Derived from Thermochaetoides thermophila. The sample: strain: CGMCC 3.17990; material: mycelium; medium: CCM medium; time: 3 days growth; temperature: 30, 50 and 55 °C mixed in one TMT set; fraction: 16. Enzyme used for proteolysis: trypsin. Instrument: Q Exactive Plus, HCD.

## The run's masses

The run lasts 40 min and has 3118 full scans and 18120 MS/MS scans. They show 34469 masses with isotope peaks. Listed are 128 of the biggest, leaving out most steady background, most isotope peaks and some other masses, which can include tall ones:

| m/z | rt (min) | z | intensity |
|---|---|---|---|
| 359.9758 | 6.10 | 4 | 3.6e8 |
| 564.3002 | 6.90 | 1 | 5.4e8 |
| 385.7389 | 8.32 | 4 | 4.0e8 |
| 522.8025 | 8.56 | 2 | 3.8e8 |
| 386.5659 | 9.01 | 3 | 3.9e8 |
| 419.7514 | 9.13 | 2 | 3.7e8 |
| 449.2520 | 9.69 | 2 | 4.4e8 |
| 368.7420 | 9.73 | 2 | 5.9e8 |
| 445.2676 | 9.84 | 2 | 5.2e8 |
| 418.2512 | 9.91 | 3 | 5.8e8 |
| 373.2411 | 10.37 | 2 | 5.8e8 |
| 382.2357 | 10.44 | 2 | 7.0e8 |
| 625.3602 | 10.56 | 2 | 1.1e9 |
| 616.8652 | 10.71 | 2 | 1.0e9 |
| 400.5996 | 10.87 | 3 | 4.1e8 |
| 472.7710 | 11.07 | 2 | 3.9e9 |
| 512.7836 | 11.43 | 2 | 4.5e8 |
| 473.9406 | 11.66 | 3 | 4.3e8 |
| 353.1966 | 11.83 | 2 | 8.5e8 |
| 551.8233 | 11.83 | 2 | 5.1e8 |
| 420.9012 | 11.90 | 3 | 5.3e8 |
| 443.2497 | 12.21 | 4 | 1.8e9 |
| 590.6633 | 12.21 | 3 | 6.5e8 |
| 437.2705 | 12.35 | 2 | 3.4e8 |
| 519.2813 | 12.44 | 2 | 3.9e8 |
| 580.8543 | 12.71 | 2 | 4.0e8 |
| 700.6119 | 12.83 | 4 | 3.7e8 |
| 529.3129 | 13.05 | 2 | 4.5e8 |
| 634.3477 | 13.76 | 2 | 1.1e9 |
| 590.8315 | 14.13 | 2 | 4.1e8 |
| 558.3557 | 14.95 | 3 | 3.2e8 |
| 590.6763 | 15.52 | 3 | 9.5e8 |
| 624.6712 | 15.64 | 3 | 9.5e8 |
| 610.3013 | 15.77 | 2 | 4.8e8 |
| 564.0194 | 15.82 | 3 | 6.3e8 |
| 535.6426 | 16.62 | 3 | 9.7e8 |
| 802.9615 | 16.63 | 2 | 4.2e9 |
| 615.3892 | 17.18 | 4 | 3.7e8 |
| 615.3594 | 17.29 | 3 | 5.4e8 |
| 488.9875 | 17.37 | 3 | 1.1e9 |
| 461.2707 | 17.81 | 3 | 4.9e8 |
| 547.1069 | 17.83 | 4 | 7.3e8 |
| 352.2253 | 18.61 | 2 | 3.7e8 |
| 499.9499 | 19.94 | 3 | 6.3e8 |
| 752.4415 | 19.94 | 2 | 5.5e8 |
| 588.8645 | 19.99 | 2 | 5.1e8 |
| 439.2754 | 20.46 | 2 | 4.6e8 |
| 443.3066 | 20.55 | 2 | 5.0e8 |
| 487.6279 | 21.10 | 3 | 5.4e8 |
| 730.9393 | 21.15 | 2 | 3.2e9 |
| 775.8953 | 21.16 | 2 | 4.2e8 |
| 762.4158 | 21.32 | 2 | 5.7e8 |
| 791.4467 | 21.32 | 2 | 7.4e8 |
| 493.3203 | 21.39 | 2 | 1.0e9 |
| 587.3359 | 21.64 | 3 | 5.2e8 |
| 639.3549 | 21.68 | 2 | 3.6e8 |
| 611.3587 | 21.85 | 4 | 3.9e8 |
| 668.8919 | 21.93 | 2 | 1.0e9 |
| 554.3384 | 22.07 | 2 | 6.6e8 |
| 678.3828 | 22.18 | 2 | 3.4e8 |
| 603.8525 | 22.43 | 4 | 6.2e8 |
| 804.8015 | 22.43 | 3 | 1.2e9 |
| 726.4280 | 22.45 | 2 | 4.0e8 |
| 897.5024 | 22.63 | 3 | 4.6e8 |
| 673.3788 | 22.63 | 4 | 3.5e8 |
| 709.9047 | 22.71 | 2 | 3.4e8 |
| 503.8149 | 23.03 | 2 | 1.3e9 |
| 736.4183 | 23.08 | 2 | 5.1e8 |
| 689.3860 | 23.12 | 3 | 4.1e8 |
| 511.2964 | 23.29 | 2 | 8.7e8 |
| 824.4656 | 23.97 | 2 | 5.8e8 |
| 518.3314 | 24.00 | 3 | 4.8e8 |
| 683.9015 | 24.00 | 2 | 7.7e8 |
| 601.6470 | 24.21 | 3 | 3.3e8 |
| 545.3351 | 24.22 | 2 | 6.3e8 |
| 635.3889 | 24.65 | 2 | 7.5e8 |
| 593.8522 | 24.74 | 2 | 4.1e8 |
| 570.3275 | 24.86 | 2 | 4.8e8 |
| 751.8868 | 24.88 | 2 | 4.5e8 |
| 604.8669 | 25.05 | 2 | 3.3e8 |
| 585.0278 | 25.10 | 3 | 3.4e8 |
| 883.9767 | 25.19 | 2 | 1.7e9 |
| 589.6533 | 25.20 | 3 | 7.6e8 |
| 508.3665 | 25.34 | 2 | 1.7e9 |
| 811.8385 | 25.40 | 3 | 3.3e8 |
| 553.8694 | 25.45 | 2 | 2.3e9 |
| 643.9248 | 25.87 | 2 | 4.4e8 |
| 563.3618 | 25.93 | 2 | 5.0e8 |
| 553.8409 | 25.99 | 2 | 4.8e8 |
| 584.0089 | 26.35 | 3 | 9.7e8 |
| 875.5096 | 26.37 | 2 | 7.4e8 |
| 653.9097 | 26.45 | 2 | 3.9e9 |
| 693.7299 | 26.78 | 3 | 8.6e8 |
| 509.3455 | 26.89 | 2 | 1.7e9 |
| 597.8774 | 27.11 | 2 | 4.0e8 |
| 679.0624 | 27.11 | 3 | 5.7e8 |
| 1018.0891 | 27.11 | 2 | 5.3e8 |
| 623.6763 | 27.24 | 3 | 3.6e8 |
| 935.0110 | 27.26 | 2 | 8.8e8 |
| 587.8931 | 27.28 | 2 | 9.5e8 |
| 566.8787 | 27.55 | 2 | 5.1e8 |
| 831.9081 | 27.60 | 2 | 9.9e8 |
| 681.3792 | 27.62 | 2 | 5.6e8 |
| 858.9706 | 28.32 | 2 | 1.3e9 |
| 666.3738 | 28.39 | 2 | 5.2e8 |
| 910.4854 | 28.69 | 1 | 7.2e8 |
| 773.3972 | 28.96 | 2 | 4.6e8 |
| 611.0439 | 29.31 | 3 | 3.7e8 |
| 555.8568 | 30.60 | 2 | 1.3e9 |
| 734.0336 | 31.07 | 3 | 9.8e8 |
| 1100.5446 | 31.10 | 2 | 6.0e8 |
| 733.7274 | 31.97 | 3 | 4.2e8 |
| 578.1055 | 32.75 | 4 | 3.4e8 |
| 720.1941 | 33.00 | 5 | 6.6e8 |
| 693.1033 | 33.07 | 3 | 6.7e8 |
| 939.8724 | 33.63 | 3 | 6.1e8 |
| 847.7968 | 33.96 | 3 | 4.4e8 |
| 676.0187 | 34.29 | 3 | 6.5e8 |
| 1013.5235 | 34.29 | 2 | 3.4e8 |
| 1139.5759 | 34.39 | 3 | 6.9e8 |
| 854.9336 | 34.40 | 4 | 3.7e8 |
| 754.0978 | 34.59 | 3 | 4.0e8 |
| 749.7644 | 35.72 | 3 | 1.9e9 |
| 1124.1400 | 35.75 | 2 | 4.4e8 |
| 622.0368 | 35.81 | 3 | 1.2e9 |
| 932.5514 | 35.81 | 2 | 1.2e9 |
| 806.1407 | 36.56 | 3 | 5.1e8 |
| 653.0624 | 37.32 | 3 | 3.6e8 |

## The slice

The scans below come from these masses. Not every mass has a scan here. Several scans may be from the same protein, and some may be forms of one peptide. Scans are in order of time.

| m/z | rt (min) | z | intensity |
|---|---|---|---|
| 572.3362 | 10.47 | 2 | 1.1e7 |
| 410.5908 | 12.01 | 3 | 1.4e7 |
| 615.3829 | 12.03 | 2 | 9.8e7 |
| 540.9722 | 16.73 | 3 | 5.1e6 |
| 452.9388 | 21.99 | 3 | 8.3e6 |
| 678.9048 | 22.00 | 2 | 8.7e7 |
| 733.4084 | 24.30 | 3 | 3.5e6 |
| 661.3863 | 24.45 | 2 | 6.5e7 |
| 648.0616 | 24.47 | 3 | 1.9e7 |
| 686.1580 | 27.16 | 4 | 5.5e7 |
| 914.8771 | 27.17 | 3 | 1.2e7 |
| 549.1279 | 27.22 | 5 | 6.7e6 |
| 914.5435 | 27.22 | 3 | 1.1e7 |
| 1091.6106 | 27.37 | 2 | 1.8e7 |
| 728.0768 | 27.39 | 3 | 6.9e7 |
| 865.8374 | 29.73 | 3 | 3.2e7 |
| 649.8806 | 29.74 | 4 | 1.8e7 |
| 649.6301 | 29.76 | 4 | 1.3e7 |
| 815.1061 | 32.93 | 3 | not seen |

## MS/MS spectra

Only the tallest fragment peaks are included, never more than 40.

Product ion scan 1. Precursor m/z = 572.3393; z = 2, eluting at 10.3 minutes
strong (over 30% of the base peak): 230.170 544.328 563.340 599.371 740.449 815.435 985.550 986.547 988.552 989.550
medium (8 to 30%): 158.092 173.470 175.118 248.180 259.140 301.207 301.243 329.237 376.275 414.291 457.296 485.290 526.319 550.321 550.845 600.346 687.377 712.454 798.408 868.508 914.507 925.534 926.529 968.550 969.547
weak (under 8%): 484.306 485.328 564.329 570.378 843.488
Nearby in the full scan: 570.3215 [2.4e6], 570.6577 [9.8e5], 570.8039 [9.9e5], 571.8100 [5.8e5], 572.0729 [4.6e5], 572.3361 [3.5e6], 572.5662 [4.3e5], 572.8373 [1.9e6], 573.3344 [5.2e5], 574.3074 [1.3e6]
Proposed peptide: (tmt)-VQSPVQTR (prob. 99%)
Protein: Chitin biosynthesis protein (CTHT_0012620, G0S177, Chaetomium thermophilum)
Fragment assignments:
- 158.092: y1-NH3
- 175.118: y1
- 230.170: cleaved tag
- 259.140: y2-NH3
- 301.243: a1
- 329.237: b1
- 457.296: b2
- 526.319: b3-H2O
- 544.328: b3
- 600.346: y5
- 687.377: y6
- 712.454: a5
- 740.449: b5
- 798.408: y7-NH3
- 815.435: y7
- 868.508: b6
- 969.547: b7

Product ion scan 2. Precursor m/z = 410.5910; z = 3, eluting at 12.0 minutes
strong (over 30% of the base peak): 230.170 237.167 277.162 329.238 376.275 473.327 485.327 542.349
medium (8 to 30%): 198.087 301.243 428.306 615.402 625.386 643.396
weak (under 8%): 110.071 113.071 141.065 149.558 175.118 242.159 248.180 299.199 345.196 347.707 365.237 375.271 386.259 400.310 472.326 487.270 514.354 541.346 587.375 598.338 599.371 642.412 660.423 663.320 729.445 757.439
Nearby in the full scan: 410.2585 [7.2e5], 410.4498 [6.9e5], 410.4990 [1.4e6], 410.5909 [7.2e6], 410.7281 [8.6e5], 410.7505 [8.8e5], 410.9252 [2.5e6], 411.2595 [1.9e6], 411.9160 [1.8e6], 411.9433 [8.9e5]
Proposed peptide: (tmt)-VVGGTNPK(tmt) (prob. 99%)
Protein: Succinate--CoA ligase [ADP-forming] subunit alpha, mitochondrial (CTHT_0068800, G0SH58, Chaetomium thermophilum)
Fragment assignments:
- 230.170: cleaved tag
- 237.167: y2 2+
- 301.243: a1
- 329.238: b1
- 376.275: y1
- 400.310: a2
- 428.306: b2
- 473.327: y2
- 485.327: b3
- 514.354: a4
- 542.349: b4
- 587.375: y3
- 615.402: a5
- 625.386: b5-H2O
- 643.396: b5
- 729.445: a6
- 757.439: b6

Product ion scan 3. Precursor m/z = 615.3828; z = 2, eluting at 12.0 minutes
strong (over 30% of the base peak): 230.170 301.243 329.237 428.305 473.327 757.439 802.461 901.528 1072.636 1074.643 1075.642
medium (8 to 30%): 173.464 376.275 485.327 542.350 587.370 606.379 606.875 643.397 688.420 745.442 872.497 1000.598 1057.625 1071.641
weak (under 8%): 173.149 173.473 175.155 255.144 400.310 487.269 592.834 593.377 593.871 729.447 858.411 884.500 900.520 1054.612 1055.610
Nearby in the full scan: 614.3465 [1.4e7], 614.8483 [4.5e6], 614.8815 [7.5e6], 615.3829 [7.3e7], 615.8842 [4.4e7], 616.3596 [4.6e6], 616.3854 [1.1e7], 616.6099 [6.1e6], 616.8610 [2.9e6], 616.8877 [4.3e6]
Same neutral mass as scan 2, at another charge and at about the same time. Shared peaks include scan 2's b2, b3, b4, b5, b6, y1, y2 and y3.
Proposed peptide: (tmt)-VVGGTNPK(tmt) (prob. 99%)
Protein: Succinate--CoA ligase [ADP-forming] subunit alpha, mitochondrial (CTHT_0068800, G0SH58, Chaetomium thermophilum)
Fragment assignments:
- 230.170: cleaved tag
- 301.243: a1
- 329.237: b1
- 376.275: y1
- 400.310: a2
- 428.305: b2
- 473.327: y2
- 485.327: b3
- 542.350: b4
- 587.370: y3
- 606.379: prec-H2O 2+
- 606.875: prec-NH3 2+
- 643.397: b5
- 688.420: y4
- 729.447: a6
- 745.442: y5
- 757.439: b6
- 802.461: y6
- 884.500: y7-NH3
- 901.528: y7

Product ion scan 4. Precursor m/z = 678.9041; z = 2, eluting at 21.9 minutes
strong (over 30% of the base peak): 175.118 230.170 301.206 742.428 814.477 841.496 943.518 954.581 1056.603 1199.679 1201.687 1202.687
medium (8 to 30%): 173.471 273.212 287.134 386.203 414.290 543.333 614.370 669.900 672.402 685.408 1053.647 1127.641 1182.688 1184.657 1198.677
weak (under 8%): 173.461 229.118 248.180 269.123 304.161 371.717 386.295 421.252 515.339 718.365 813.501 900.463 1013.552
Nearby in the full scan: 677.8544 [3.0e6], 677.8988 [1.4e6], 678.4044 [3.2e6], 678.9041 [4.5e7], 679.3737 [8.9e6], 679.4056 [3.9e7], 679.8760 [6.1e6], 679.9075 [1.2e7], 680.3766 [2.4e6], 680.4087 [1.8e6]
Proposed peptide: (tmt)-ALEAAGVIVER (prob. 99%)
Protein: Succinate--CoA ligase [ADP-forming] subunit alpha, mitochondrial (CTHT_0068800, G0SH58, Chaetomium thermophilum)
Fragment assignments:
- 175.118: y1
- 229.118: VE internal
- 230.170: cleaved tag
- 273.212: a1
- 287.134: y2-NH3
- 301.206: b1
- 304.161: y2
- 386.203: y3-NH3
- 386.295: a2
- 414.290: b2
- 515.339: a3
- 543.333: b3
- 614.370: b4
- 669.900: prec-H2O 2+
- 672.402: y6
- 685.408: b5
- 742.428: b6
- 813.501: a7
- 814.477: y8
- 841.496: b7
- 943.518: y9
- 954.581: b8
- 1053.647: b9
- 1056.603: y10
- 1182.688: b10

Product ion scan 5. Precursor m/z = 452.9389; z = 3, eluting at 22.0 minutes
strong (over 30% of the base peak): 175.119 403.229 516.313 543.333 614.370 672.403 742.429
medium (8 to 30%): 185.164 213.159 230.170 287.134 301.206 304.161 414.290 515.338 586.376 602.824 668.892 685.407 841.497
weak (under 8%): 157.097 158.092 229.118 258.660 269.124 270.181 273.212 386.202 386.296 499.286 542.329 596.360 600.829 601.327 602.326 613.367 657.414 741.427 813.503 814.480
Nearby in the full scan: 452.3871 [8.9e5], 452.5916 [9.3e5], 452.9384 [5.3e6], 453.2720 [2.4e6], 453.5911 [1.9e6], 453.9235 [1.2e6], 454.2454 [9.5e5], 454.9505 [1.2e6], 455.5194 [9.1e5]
The same neutral mass as scan 4, at another charge and at about the same time. The peaks in common include scan 4's b4, b5, b6, b7, y1, y2, y6 and y8.
Proposed peptide: (tmt)-ALEAAGVIVER (prob. 99%)
Protein: Succinate--CoA ligase [ADP-forming] subunit alpha, mitochondrial (CTHT_0068800, G0SH58, Chaetomium thermophilum)
Fragment assignments:
- 157.097: GV internal
- 158.092: y1-NH3
- 175.119: y1
- 185.164: VI-CO internal
- 213.159: VI internal
- 229.118: VE internal
- 230.170: cleaved tag
- 258.660: y4 2+
- 270.181: GVI internal
- 273.212: a1
- 287.134: y2-NH3
- 301.206: b1
- 304.161: y2
- 386.202: y3-NH3
- 386.296: a2
- 403.229: y3
- 414.290: b2
- 499.286: y4-NH3
- 515.338: a3
- 516.313: y4
- 543.333: b3
- 586.376: a4
- 596.360: b4-H2O
- 614.370: b4
- 657.414: a5
- 672.403: y6
- 685.407: b5
- 742.429: b6
- 813.503: a7
- 814.480: y8
- 841.497: b7

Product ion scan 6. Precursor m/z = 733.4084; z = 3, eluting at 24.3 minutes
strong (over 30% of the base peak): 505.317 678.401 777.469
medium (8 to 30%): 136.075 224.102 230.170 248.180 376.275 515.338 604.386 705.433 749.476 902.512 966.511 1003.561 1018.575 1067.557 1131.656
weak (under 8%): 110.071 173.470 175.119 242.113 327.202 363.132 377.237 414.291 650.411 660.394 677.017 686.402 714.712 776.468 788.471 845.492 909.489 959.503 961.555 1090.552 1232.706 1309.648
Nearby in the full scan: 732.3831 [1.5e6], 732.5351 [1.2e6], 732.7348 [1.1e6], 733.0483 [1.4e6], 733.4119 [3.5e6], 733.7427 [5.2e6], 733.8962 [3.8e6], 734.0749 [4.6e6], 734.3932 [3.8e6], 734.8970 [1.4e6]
Proposed peptide: (tmt)-ALTYVPSGITGGM(ox)TVEK(tmt) (prob. 99%)
Protein: Glyoxal oxidase-like protein (CTHT_0053960, G0SBL0, Chaetomium thermophilum)
Fragment assignments:
- 136.075: immonium Y
- 224.102: PSG-H2O internal
- 230.170: cleaved tag
- 242.113: PSG internal
- 363.132: TGGM(ox) internal
- 376.275: y1
- 414.291: b2
- 505.317: y2
- 515.338: b3
- 604.386: y3
- 650.411: a4
- 660.394: b4-H2O
- 678.401: b4
- 705.433: y4
- 749.476: a5
- 777.469: b5
- 788.471: y5-CH4SO
- 845.492: y6-CH4SO
- 902.512: y7-CH4SO
- 909.489: y6
- 961.555: b7
- 966.511: y7
- 1003.561: y8-CH4SO
- 1018.575: b8
- 1067.557: y8
- 1131.656: b9
- 1232.706: b10

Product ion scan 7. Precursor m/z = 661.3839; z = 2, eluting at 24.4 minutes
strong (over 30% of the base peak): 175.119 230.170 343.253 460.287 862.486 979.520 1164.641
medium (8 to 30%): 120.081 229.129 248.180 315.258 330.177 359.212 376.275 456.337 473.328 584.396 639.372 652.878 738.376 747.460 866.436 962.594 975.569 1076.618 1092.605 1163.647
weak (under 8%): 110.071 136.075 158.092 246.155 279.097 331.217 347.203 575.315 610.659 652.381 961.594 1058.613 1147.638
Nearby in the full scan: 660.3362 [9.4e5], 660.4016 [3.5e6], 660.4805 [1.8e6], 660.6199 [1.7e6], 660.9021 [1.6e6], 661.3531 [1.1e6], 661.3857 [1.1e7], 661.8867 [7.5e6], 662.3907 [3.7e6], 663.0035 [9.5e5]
Proposed peptide: (tmt)-LLQYDITAR (prob. 99%)
Protein: Globin-sensor domain-containing protein (CTHT_0003760, G0RZQ1, Chaetomium thermophilum)
Fragment assignments:
- 136.075: immonium Y
- 158.092: y1-NH3
- 175.119: y1
- 229.129: y2-NH3
- 230.170: cleaved tag
- 246.155: y2
- 279.097: YD internal
- 315.258: a1
- 330.177: y3-NH3
- 343.253: b1
- 347.203: y3
- 456.337: b2
- 460.287: y4
- 575.315: y5
- 584.396: b3
- 652.381: prec-H2O 2+
- 652.878: prec-NH3 2+
- 738.376: y6
- 747.460: b4
- 862.486: b5
- 866.436: y7
- 975.569: b6
- 979.520: y8
- 1058.613: b7-H2O
- 1076.618: b7

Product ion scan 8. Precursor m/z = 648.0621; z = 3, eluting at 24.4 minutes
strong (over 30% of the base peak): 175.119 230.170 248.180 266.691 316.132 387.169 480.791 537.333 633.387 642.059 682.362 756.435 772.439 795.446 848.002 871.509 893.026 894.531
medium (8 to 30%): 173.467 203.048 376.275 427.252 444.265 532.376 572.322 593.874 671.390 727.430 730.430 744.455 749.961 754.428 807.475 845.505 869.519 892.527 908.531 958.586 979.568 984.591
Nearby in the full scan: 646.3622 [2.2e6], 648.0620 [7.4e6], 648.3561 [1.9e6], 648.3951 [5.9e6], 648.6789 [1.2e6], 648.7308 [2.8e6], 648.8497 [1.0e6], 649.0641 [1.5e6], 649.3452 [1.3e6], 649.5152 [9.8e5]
Proposed peptide: (tmt)-VDAGVTVLLTPDK(tmt)R (prob. 99%)
Protein: Chitin biosynthesis protein (CTHT_0012620, G0S177, Chaetomium thermophilum)
Fragment assignments:
- 175.119: y1
- 230.170: cleaved tag
- 266.691: y2 2+
- 444.265: b2
- 532.376: y2
- 572.322: b4
- 642.059: prec-H2O 3+
- 671.390: b5
- 727.430: y4-NH3
- 744.455: y4
- 749.961: y12 2+
- 754.428: b6-H2O
- 772.439: b6
- 807.475: y13 2+
- 845.505: y5
- 871.509: b7
- 958.586: y6
- 984.591: b8

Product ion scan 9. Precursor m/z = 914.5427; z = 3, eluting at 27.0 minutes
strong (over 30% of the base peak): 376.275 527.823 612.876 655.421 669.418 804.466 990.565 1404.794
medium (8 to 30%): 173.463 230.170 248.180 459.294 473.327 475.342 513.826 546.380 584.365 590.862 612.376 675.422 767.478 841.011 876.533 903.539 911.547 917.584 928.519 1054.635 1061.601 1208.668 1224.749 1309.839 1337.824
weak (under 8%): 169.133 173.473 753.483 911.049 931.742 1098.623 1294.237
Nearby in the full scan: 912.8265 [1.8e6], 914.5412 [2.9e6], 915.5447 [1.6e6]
Proposed peptide: (tmt)-K(tmt)AGTTHLGLPVFASVEEAVK(tmt) (prob. 99%)
Protein: Succinate--CoA ligase [ADP-forming] subunit alpha, mitochondrial (CTHT_0068800, G0SH58, Chaetomium thermophilum)
Fragment assignments:
- 230.170: cleaved tag
- 376.275: y1
- 459.294: b5 2+
- 475.342: y2
- 527.823: b6 2+
- 546.380: y3
- 584.365: b7 2+
- 612.876: b8 2+
- 669.418: b9 2+
- 675.422: y4
- 767.478: b11 2+
- 804.466: y5
- 841.011: b12 2+
- 876.533: b13 2+
- 903.539: y6
- 911.049: b14-H2O 2+
- 911.547: b14-H2O 2+ isotope
- 917.584: b5
- 990.565: y7
- 1054.635: b6
- 1061.601: y8
- 1098.623: b17 2+
- 1208.668: y9
- 1224.749: b8
- 1309.839: a9
- 1337.824: b9
- 1404.794: y11

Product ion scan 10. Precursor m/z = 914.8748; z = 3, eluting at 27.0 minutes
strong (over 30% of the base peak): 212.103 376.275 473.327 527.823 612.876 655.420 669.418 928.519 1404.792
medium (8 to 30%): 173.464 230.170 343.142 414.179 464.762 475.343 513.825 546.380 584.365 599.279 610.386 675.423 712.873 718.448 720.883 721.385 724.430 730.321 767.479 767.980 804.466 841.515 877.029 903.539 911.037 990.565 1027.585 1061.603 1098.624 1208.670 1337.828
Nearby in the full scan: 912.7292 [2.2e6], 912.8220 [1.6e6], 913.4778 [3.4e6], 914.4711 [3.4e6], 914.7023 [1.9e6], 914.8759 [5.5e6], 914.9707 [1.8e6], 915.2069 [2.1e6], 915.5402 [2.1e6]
Proposed peptide: (tmt)-K(tmt)AGTTHLGLPVFASVEEAVK(tmt) via the M+1 peak (prob. 99%)
Protein: Succinate--CoA ligase [ADP-forming] subunit alpha, mitochondrial (CTHT_0068800, G0SH58, Chaetomium thermophilum)
Fragment assignments:
- 230.170: cleaved tag
- 376.275: y1
- 475.343: y2
- 527.823: b6 2+
- 546.380: y3
- 584.365: b7 2+
- 612.876: b8 2+
- 669.418: b9 2+
- 675.423: y4
- 767.479: b11 2+
- 767.980: b11 2+ isotope
- 804.466: y5
- 903.539: y6
- 911.037: b14-H2O 2+
- 990.565: y7
- 1061.603: y8
- 1098.624: b17 2+
- 1208.670: y9
- 1337.828: b9
- 1404.792: y11

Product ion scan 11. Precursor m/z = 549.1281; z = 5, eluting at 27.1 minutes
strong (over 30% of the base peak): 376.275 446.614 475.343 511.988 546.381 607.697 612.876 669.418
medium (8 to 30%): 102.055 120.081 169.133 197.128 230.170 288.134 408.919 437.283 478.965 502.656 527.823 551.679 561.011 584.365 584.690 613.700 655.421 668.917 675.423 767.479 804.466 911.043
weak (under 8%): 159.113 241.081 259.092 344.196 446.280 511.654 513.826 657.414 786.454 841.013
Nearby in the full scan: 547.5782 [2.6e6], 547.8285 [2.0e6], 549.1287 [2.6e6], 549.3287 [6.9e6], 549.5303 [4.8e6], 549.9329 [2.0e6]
Same neutral mass as scan 9, in a different charge state and at about the same time. Shared peaks include that scan's b9 2+, b11 2+, b12 2+, y1, y2, y3, y4 and y5.
Proposed peptide: (tmt)-K(tmt)AGTTHLGLPVFASVEEAVK(tmt) (prob. 99%)
Protein: Succinate--CoA ligase [ADP-forming] subunit alpha, mitochondrial (CTHT_0068800, G0SH58, Chaetomium thermophilum)
Fragment assignments:
- 102.055: immonium E
- 120.081: immonium F
- 169.133: PV-CO internal
- 197.128: PV internal
- 230.170: cleaved tag
- 241.081: EE-H2O internal
- 259.092: EE internal
- 344.196: PVF internal
- 376.275: y1
- 408.919: b8 3+
- 446.614: b9 3+
- 475.343: y2
- 478.965: b10 3+
- 511.988: b11 3+
- 527.823: b6 2+
- 546.381: y3
- 561.011: b12 3+
- 584.365: b7 2+
- 584.690: b13 3+
- 612.876: b8 2+
- 613.700: b14 3+
- 657.414: y4-H2O
- 669.418: b9 2+
- 675.423: y4
- 767.479: b11 2+
- 786.454: y5-H2O
- 804.466: y5
- 841.013: b12 2+
- 911.043: b14-H2O 2+

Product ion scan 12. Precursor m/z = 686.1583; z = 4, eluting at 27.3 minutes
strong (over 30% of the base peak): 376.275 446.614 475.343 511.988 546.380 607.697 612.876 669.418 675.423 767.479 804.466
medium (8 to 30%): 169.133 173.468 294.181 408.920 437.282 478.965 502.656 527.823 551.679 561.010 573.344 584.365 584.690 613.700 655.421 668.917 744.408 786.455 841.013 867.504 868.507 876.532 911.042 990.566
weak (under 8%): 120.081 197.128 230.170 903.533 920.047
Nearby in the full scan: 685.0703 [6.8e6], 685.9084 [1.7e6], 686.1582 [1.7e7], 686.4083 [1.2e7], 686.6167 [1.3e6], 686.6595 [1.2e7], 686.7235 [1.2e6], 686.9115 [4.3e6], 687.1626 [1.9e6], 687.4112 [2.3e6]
The same neutral mass as scan 11, in a different charge state and at about the same time. The peaks in common include scan 11's b12 3+, b13 3+, b14 3+, y1, y2, y3, y4 and y5.
Proposed peptide: (tmt)-K(tmt)AGTTHLGLPVFASVEEAVK(tmt) (prob. 99%)
Protein: Succinate--CoA ligase [ADP-forming] subunit alpha, mitochondrial (CTHT_0068800, G0SH58, Chaetomium thermophilum)
Fragment assignments:
- 120.081: immonium F
- 169.133: PV-CO internal
- 197.128: PV internal
- 230.170: cleaved tag
- 376.275: y1
- 408.920: b8 3+
- 446.614: b9 3+
- 475.343: y2
- 478.965: b10 3+
- 511.988: b11 3+
- 527.823: b6 2+
- 546.380: y3
- 561.010: b12 3+
- 584.365: b7 2+
- 584.690: b13 3+
- 612.876: b8 2+
- 613.700: b14 3+
- 669.418: b9 2+
- 675.423: y4
- 767.479: b11 2+
- 786.455: y5-H2O
- 804.466: y5
- 841.013: b12 2+
- 876.532: b13 2+
- 903.533: y6
- 911.042: b14-H2O 2+
- 920.047: b14 2+
- 990.566: y7

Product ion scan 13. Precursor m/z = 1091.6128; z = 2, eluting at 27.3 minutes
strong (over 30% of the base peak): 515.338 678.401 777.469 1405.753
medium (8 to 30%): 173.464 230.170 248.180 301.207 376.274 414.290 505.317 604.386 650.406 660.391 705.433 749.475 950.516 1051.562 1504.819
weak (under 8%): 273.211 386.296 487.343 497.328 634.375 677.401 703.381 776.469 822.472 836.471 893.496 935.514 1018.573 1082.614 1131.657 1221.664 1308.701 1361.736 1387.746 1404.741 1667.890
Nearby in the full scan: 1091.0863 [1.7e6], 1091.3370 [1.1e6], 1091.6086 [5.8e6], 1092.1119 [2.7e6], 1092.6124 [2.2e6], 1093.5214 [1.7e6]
Against scan 6, this peptide measures about 15.99 Da lighter. Shared peaks include scan 6's b4, b5, b8, b9, y1, y2, y3 and y4. Moved by the same mass: scan 6's y6 to 893.496, y7 to 950.516, y8 to 1051.562.
Proposed peptide: (tmt)-ALTYVPSGITGGMTVEK(tmt) (prob. 99%)
Protein: Glyoxal oxidase-like protein (CTHT_0053960, G0SBL0, Chaetomium thermophilum)
Fragment assignments:
- 230.170: cleaved tag
- 273.211: a1
- 301.207: b1
- 376.274: y1
- 386.296: a2
- 414.290: b2
- 487.343: a3
- 497.328: b3-H2O
- 505.317: y2
- 515.338: b3
- 604.386: y3
- 650.406: a4
- 660.391: b4-H2O
- 678.401: b4
- 703.381: y12 2+
- 705.433: y4
- 749.475: a5
- 777.469: b5
- 836.471: y5
- 893.496: y6
- 950.516: y7
- 1018.573: b8
- 1051.562: y8
- 1082.614: prec-H2O 2+
- 1131.657: b9
- 1221.664: y10
- 1308.701: y11
- 1387.746: y12-H2O
- 1405.753: y12
- 1504.819: y13
- 1667.890: y14

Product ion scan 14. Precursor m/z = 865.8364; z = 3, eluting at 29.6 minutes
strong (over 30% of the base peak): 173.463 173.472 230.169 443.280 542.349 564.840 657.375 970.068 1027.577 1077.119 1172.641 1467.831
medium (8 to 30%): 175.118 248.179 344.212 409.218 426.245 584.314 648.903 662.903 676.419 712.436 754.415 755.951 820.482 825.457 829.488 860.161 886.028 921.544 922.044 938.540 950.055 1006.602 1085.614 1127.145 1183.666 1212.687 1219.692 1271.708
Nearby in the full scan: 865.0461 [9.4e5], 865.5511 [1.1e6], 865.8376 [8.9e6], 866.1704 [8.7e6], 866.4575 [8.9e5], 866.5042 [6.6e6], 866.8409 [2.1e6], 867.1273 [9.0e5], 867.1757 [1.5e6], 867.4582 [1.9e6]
Proposed peptide: (tmt)-NVVN(deam)GGK(tmt)PVVSFIAGISAPPGR (prob. 99%)
Protein: Succinate--CoA ligase [ADP-forming] subunit alpha, mitochondrial (CTHT_0068800, G0SH58, Chaetomium thermophilum)
Fragment assignments:
- 175.118: y1
- 230.169: cleaved tag
- 344.212: b1
- 409.218: y4-NH3
- 426.245: y4
- 443.280: b2
- 542.349: b3
- 564.840: b7 2+
- 584.314: y6
- 657.375: b4
- 662.903: b9 2+
- 712.436: b10 2+
- 754.415: y8
- 755.951: b11 2+
- 820.482: b12-H2O 2+
- 825.457: y9
- 829.488: b12 2+
- 860.161: prec-NH3 3+
- 886.028: b13 2+
- 921.544: b14 2+
- 922.044: b14 2+ isotope
- 938.540: y10
- 950.055: b15 2+
- 970.068: y18 2+
- 1006.602: b16 2+
- 1027.577: y19 2+
- 1077.119: y20 2+
- 1085.614: y11
- 1172.641: y12
- 1271.708: y13
- 1467.831: y15

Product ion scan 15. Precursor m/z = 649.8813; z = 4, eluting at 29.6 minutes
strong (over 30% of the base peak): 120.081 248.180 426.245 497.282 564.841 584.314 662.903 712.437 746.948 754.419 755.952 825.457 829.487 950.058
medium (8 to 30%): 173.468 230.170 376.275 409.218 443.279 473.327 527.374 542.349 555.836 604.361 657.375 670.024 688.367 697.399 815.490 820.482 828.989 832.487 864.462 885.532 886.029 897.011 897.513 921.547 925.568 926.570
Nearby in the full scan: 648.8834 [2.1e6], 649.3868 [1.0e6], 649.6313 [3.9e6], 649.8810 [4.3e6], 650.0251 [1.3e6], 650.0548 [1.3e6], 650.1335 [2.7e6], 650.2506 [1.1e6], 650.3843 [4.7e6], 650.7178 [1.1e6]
Proposed peptide: (tmt)-NVVN(deam)GGK(tmt)PVVSFIAGISAPPGR via the M+1 peak (prob. 90%)
Protein: Succinate--CoA ligase [ADP-forming] subunit alpha, mitochondrial (CTHT_0068800, G0SH58, Chaetomium thermophilum)
Fragment assignments:
- 120.081: immonium F
- 230.170: cleaved tag
- 409.218: y4-NH3
- 426.245: y4
- 443.279: b2
- 497.282: y5
- 542.349: b3
- 555.836: b7-H2O 2+
- 564.841: b7 2+
- 584.314: y6
- 604.361: b8-H2O 2+
- 657.375: b4
- 662.903: b9 2+
- 697.399: y7
- 712.437: b10 2+
- 746.948: b11-H2O 2+
- 754.419: y8
- 755.952: b11 2+
- 820.482: b12-H2O 2+
- 825.457: y9
- 829.487: b12 2+
- 886.029: b13 2+
- 921.547: b14 2+
- 950.058: b15 2+

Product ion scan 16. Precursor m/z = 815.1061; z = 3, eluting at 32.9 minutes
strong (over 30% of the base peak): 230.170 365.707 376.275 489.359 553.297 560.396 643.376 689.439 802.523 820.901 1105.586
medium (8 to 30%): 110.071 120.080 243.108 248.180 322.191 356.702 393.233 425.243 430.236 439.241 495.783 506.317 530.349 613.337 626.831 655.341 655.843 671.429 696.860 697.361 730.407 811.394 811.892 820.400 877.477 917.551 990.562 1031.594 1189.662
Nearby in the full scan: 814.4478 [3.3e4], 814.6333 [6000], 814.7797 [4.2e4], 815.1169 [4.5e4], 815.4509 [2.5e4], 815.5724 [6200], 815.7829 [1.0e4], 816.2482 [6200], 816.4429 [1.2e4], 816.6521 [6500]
Proposed peptide: (tmt)-YLHSFLDFGTNDIEALK(tmt) via the M+2 peak (prob. 99%)
Protein: Globin-sensor domain-containing protein (CTHT_0003760, G0RZQ1, Chaetomium thermophilum)
Fragment assignments:
- 110.071: immonium H
- 120.080: immonium F
- 230.170: cleaved tag
- 322.191: b3 2+
- 356.702: b4-H2O 2+
- 365.707: b4 2+
- 376.275: y1
- 393.233: b1
- 430.236: b5-H2O 2+
- 439.241: b5 2+
- 489.359: y2
- 495.783: b6 2+
- 506.317: b2
- 553.297: b7 2+
- 560.396: y3
- 626.831: b8 2+
- 643.376: b3
- 655.341: b9 2+
- 655.843: b9 2+ isotope
- 671.429: y4-H2O
- 689.439: y4
- 696.860: b10-H2O 2+
- 697.361: b10-H2O 2+ isotope
- 730.407: b4
- 802.523: y5
- 811.394: b12-H2O 2+
- 811.892: b12-NH3 2+
- 820.400: b12 2+
- 820.901: b12 2+ isotope
- 877.477: b5
- 917.551: y6
- 990.562: b6
- 1031.594: y7
- 1105.586: b7
- 1189.662: y9

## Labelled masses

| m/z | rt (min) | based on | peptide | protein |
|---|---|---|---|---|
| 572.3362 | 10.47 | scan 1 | (tmt)-VQSPVQTR | Chitin biosynthesis protein (G0S177) |
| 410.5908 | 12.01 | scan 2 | (tmt)-VVGGTNPK(tmt) | Succinate--CoA ligase [ADP-forming] subunit alpha, mitochondrial (G0SH58) |
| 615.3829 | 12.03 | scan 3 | (tmt)-VVGGTNPK(tmt) | Succinate--CoA ligase [ADP-forming] subunit alpha, mitochondrial (G0SH58) |
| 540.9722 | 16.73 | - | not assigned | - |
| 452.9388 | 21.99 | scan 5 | (tmt)-ALEAAGVIVER | Succinate--CoA ligase [ADP-forming] subunit alpha, mitochondrial (G0SH58) |
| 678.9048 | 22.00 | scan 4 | (tmt)-ALEAAGVIVER | Succinate--CoA ligase [ADP-forming] subunit alpha, mitochondrial (G0SH58) |
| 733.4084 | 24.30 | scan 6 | (tmt)-ALTYVPSGITGGM(ox)TVEK(tmt) | Glyoxal oxidase-like protein (G0SBL0) |
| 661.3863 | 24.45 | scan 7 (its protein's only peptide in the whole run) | (tmt)-LLQYDITAR | Globin-sensor domain-containing protein (G0RZQ1) (rests on one peptide) |
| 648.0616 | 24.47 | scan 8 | (tmt)-VDAGVTVLLTPDK(tmt)R | Chitin biosynthesis protein (G0S177) |
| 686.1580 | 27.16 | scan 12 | (tmt)-K(tmt)AGTTHLGLPVFASVEEAVK(tmt) | Succinate--CoA ligase [ADP-forming] subunit alpha, mitochondrial (G0SH58) |
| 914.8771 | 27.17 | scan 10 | (tmt)-K(tmt)AGTTHLGLPVFASVEEAVK(tmt) via the M+1 peak | Succinate--CoA ligase [ADP-forming] subunit alpha, mitochondrial (G0SH58) |
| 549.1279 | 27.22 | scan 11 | (tmt)-K(tmt)AGTTHLGLPVFASVEEAVK(tmt) | Succinate--CoA ligase [ADP-forming] subunit alpha, mitochondrial (G0SH58) |
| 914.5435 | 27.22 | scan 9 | (tmt)-K(tmt)AGTTHLGLPVFASVEEAVK(tmt) | Succinate--CoA ligase [ADP-forming] subunit alpha, mitochondrial (G0SH58) |
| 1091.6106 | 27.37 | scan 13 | (tmt)-ALTYVPSGITGGMTVEK(tmt) | Glyoxal oxidase-like protein (G0SBL0) |
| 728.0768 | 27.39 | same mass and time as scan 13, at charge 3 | (tmt)-ALTYVPSGITGGMTVEK(tmt) | Glyoxal oxidase-like protein (G0SBL0) |
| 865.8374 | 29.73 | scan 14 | (tmt)-NVVN(deam)GGK(tmt)PVVSFIAGISAPPGR | Succinate--CoA ligase [ADP-forming] subunit alpha, mitochondrial (G0SH58) |
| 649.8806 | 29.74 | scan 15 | (tmt)-NVVN(deam)GGK(tmt)PVVSFIAGISAPPGR via the M+1 peak | Succinate--CoA ligase [ADP-forming] subunit alpha, mitochondrial (G0SH58) |
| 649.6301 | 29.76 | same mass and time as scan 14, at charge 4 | (tmt)-NVVN(deam)GGK(tmt)PVVSFIAGISAPPGR | Succinate--CoA ligase [ADP-forming] subunit alpha, mitochondrial (G0SH58) |
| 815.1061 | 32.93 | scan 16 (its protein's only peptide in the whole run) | (tmt)-YLHSFLDFGTNDIEALK(tmt) via the M+2 peak | Globin-sensor domain-containing protein (G0RZQ1) (rests on one peptide) |

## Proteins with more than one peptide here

- Scans 1 and 8: 2 peptides of Chitin biosynthesis protein (CTHT_0012620, G0S177, Chaetomium thermophilum). These scans cover residues 11-24 and 288-295 of its 399 residues.
- Scans 2, 3, 4, 5, 9, 10, 11, 12, 14 and 15: 4 peptides of Succinate--CoA ligase [ADP-forming] subunit alpha, mitochondrial (CTHT_0068800, G0SH58, Chaetomium thermophilum). These scans cover residues 70-97, 262-283 and 305-315 of its 334 residues.
- Scans 7 and 16: 2 peptides of Globin-sensor domain-containing protein (CTHT_0003760, G0RZQ1, Chaetomium thermophilum). These scans cover residues 27-43 and 64-72 of its 292 residues.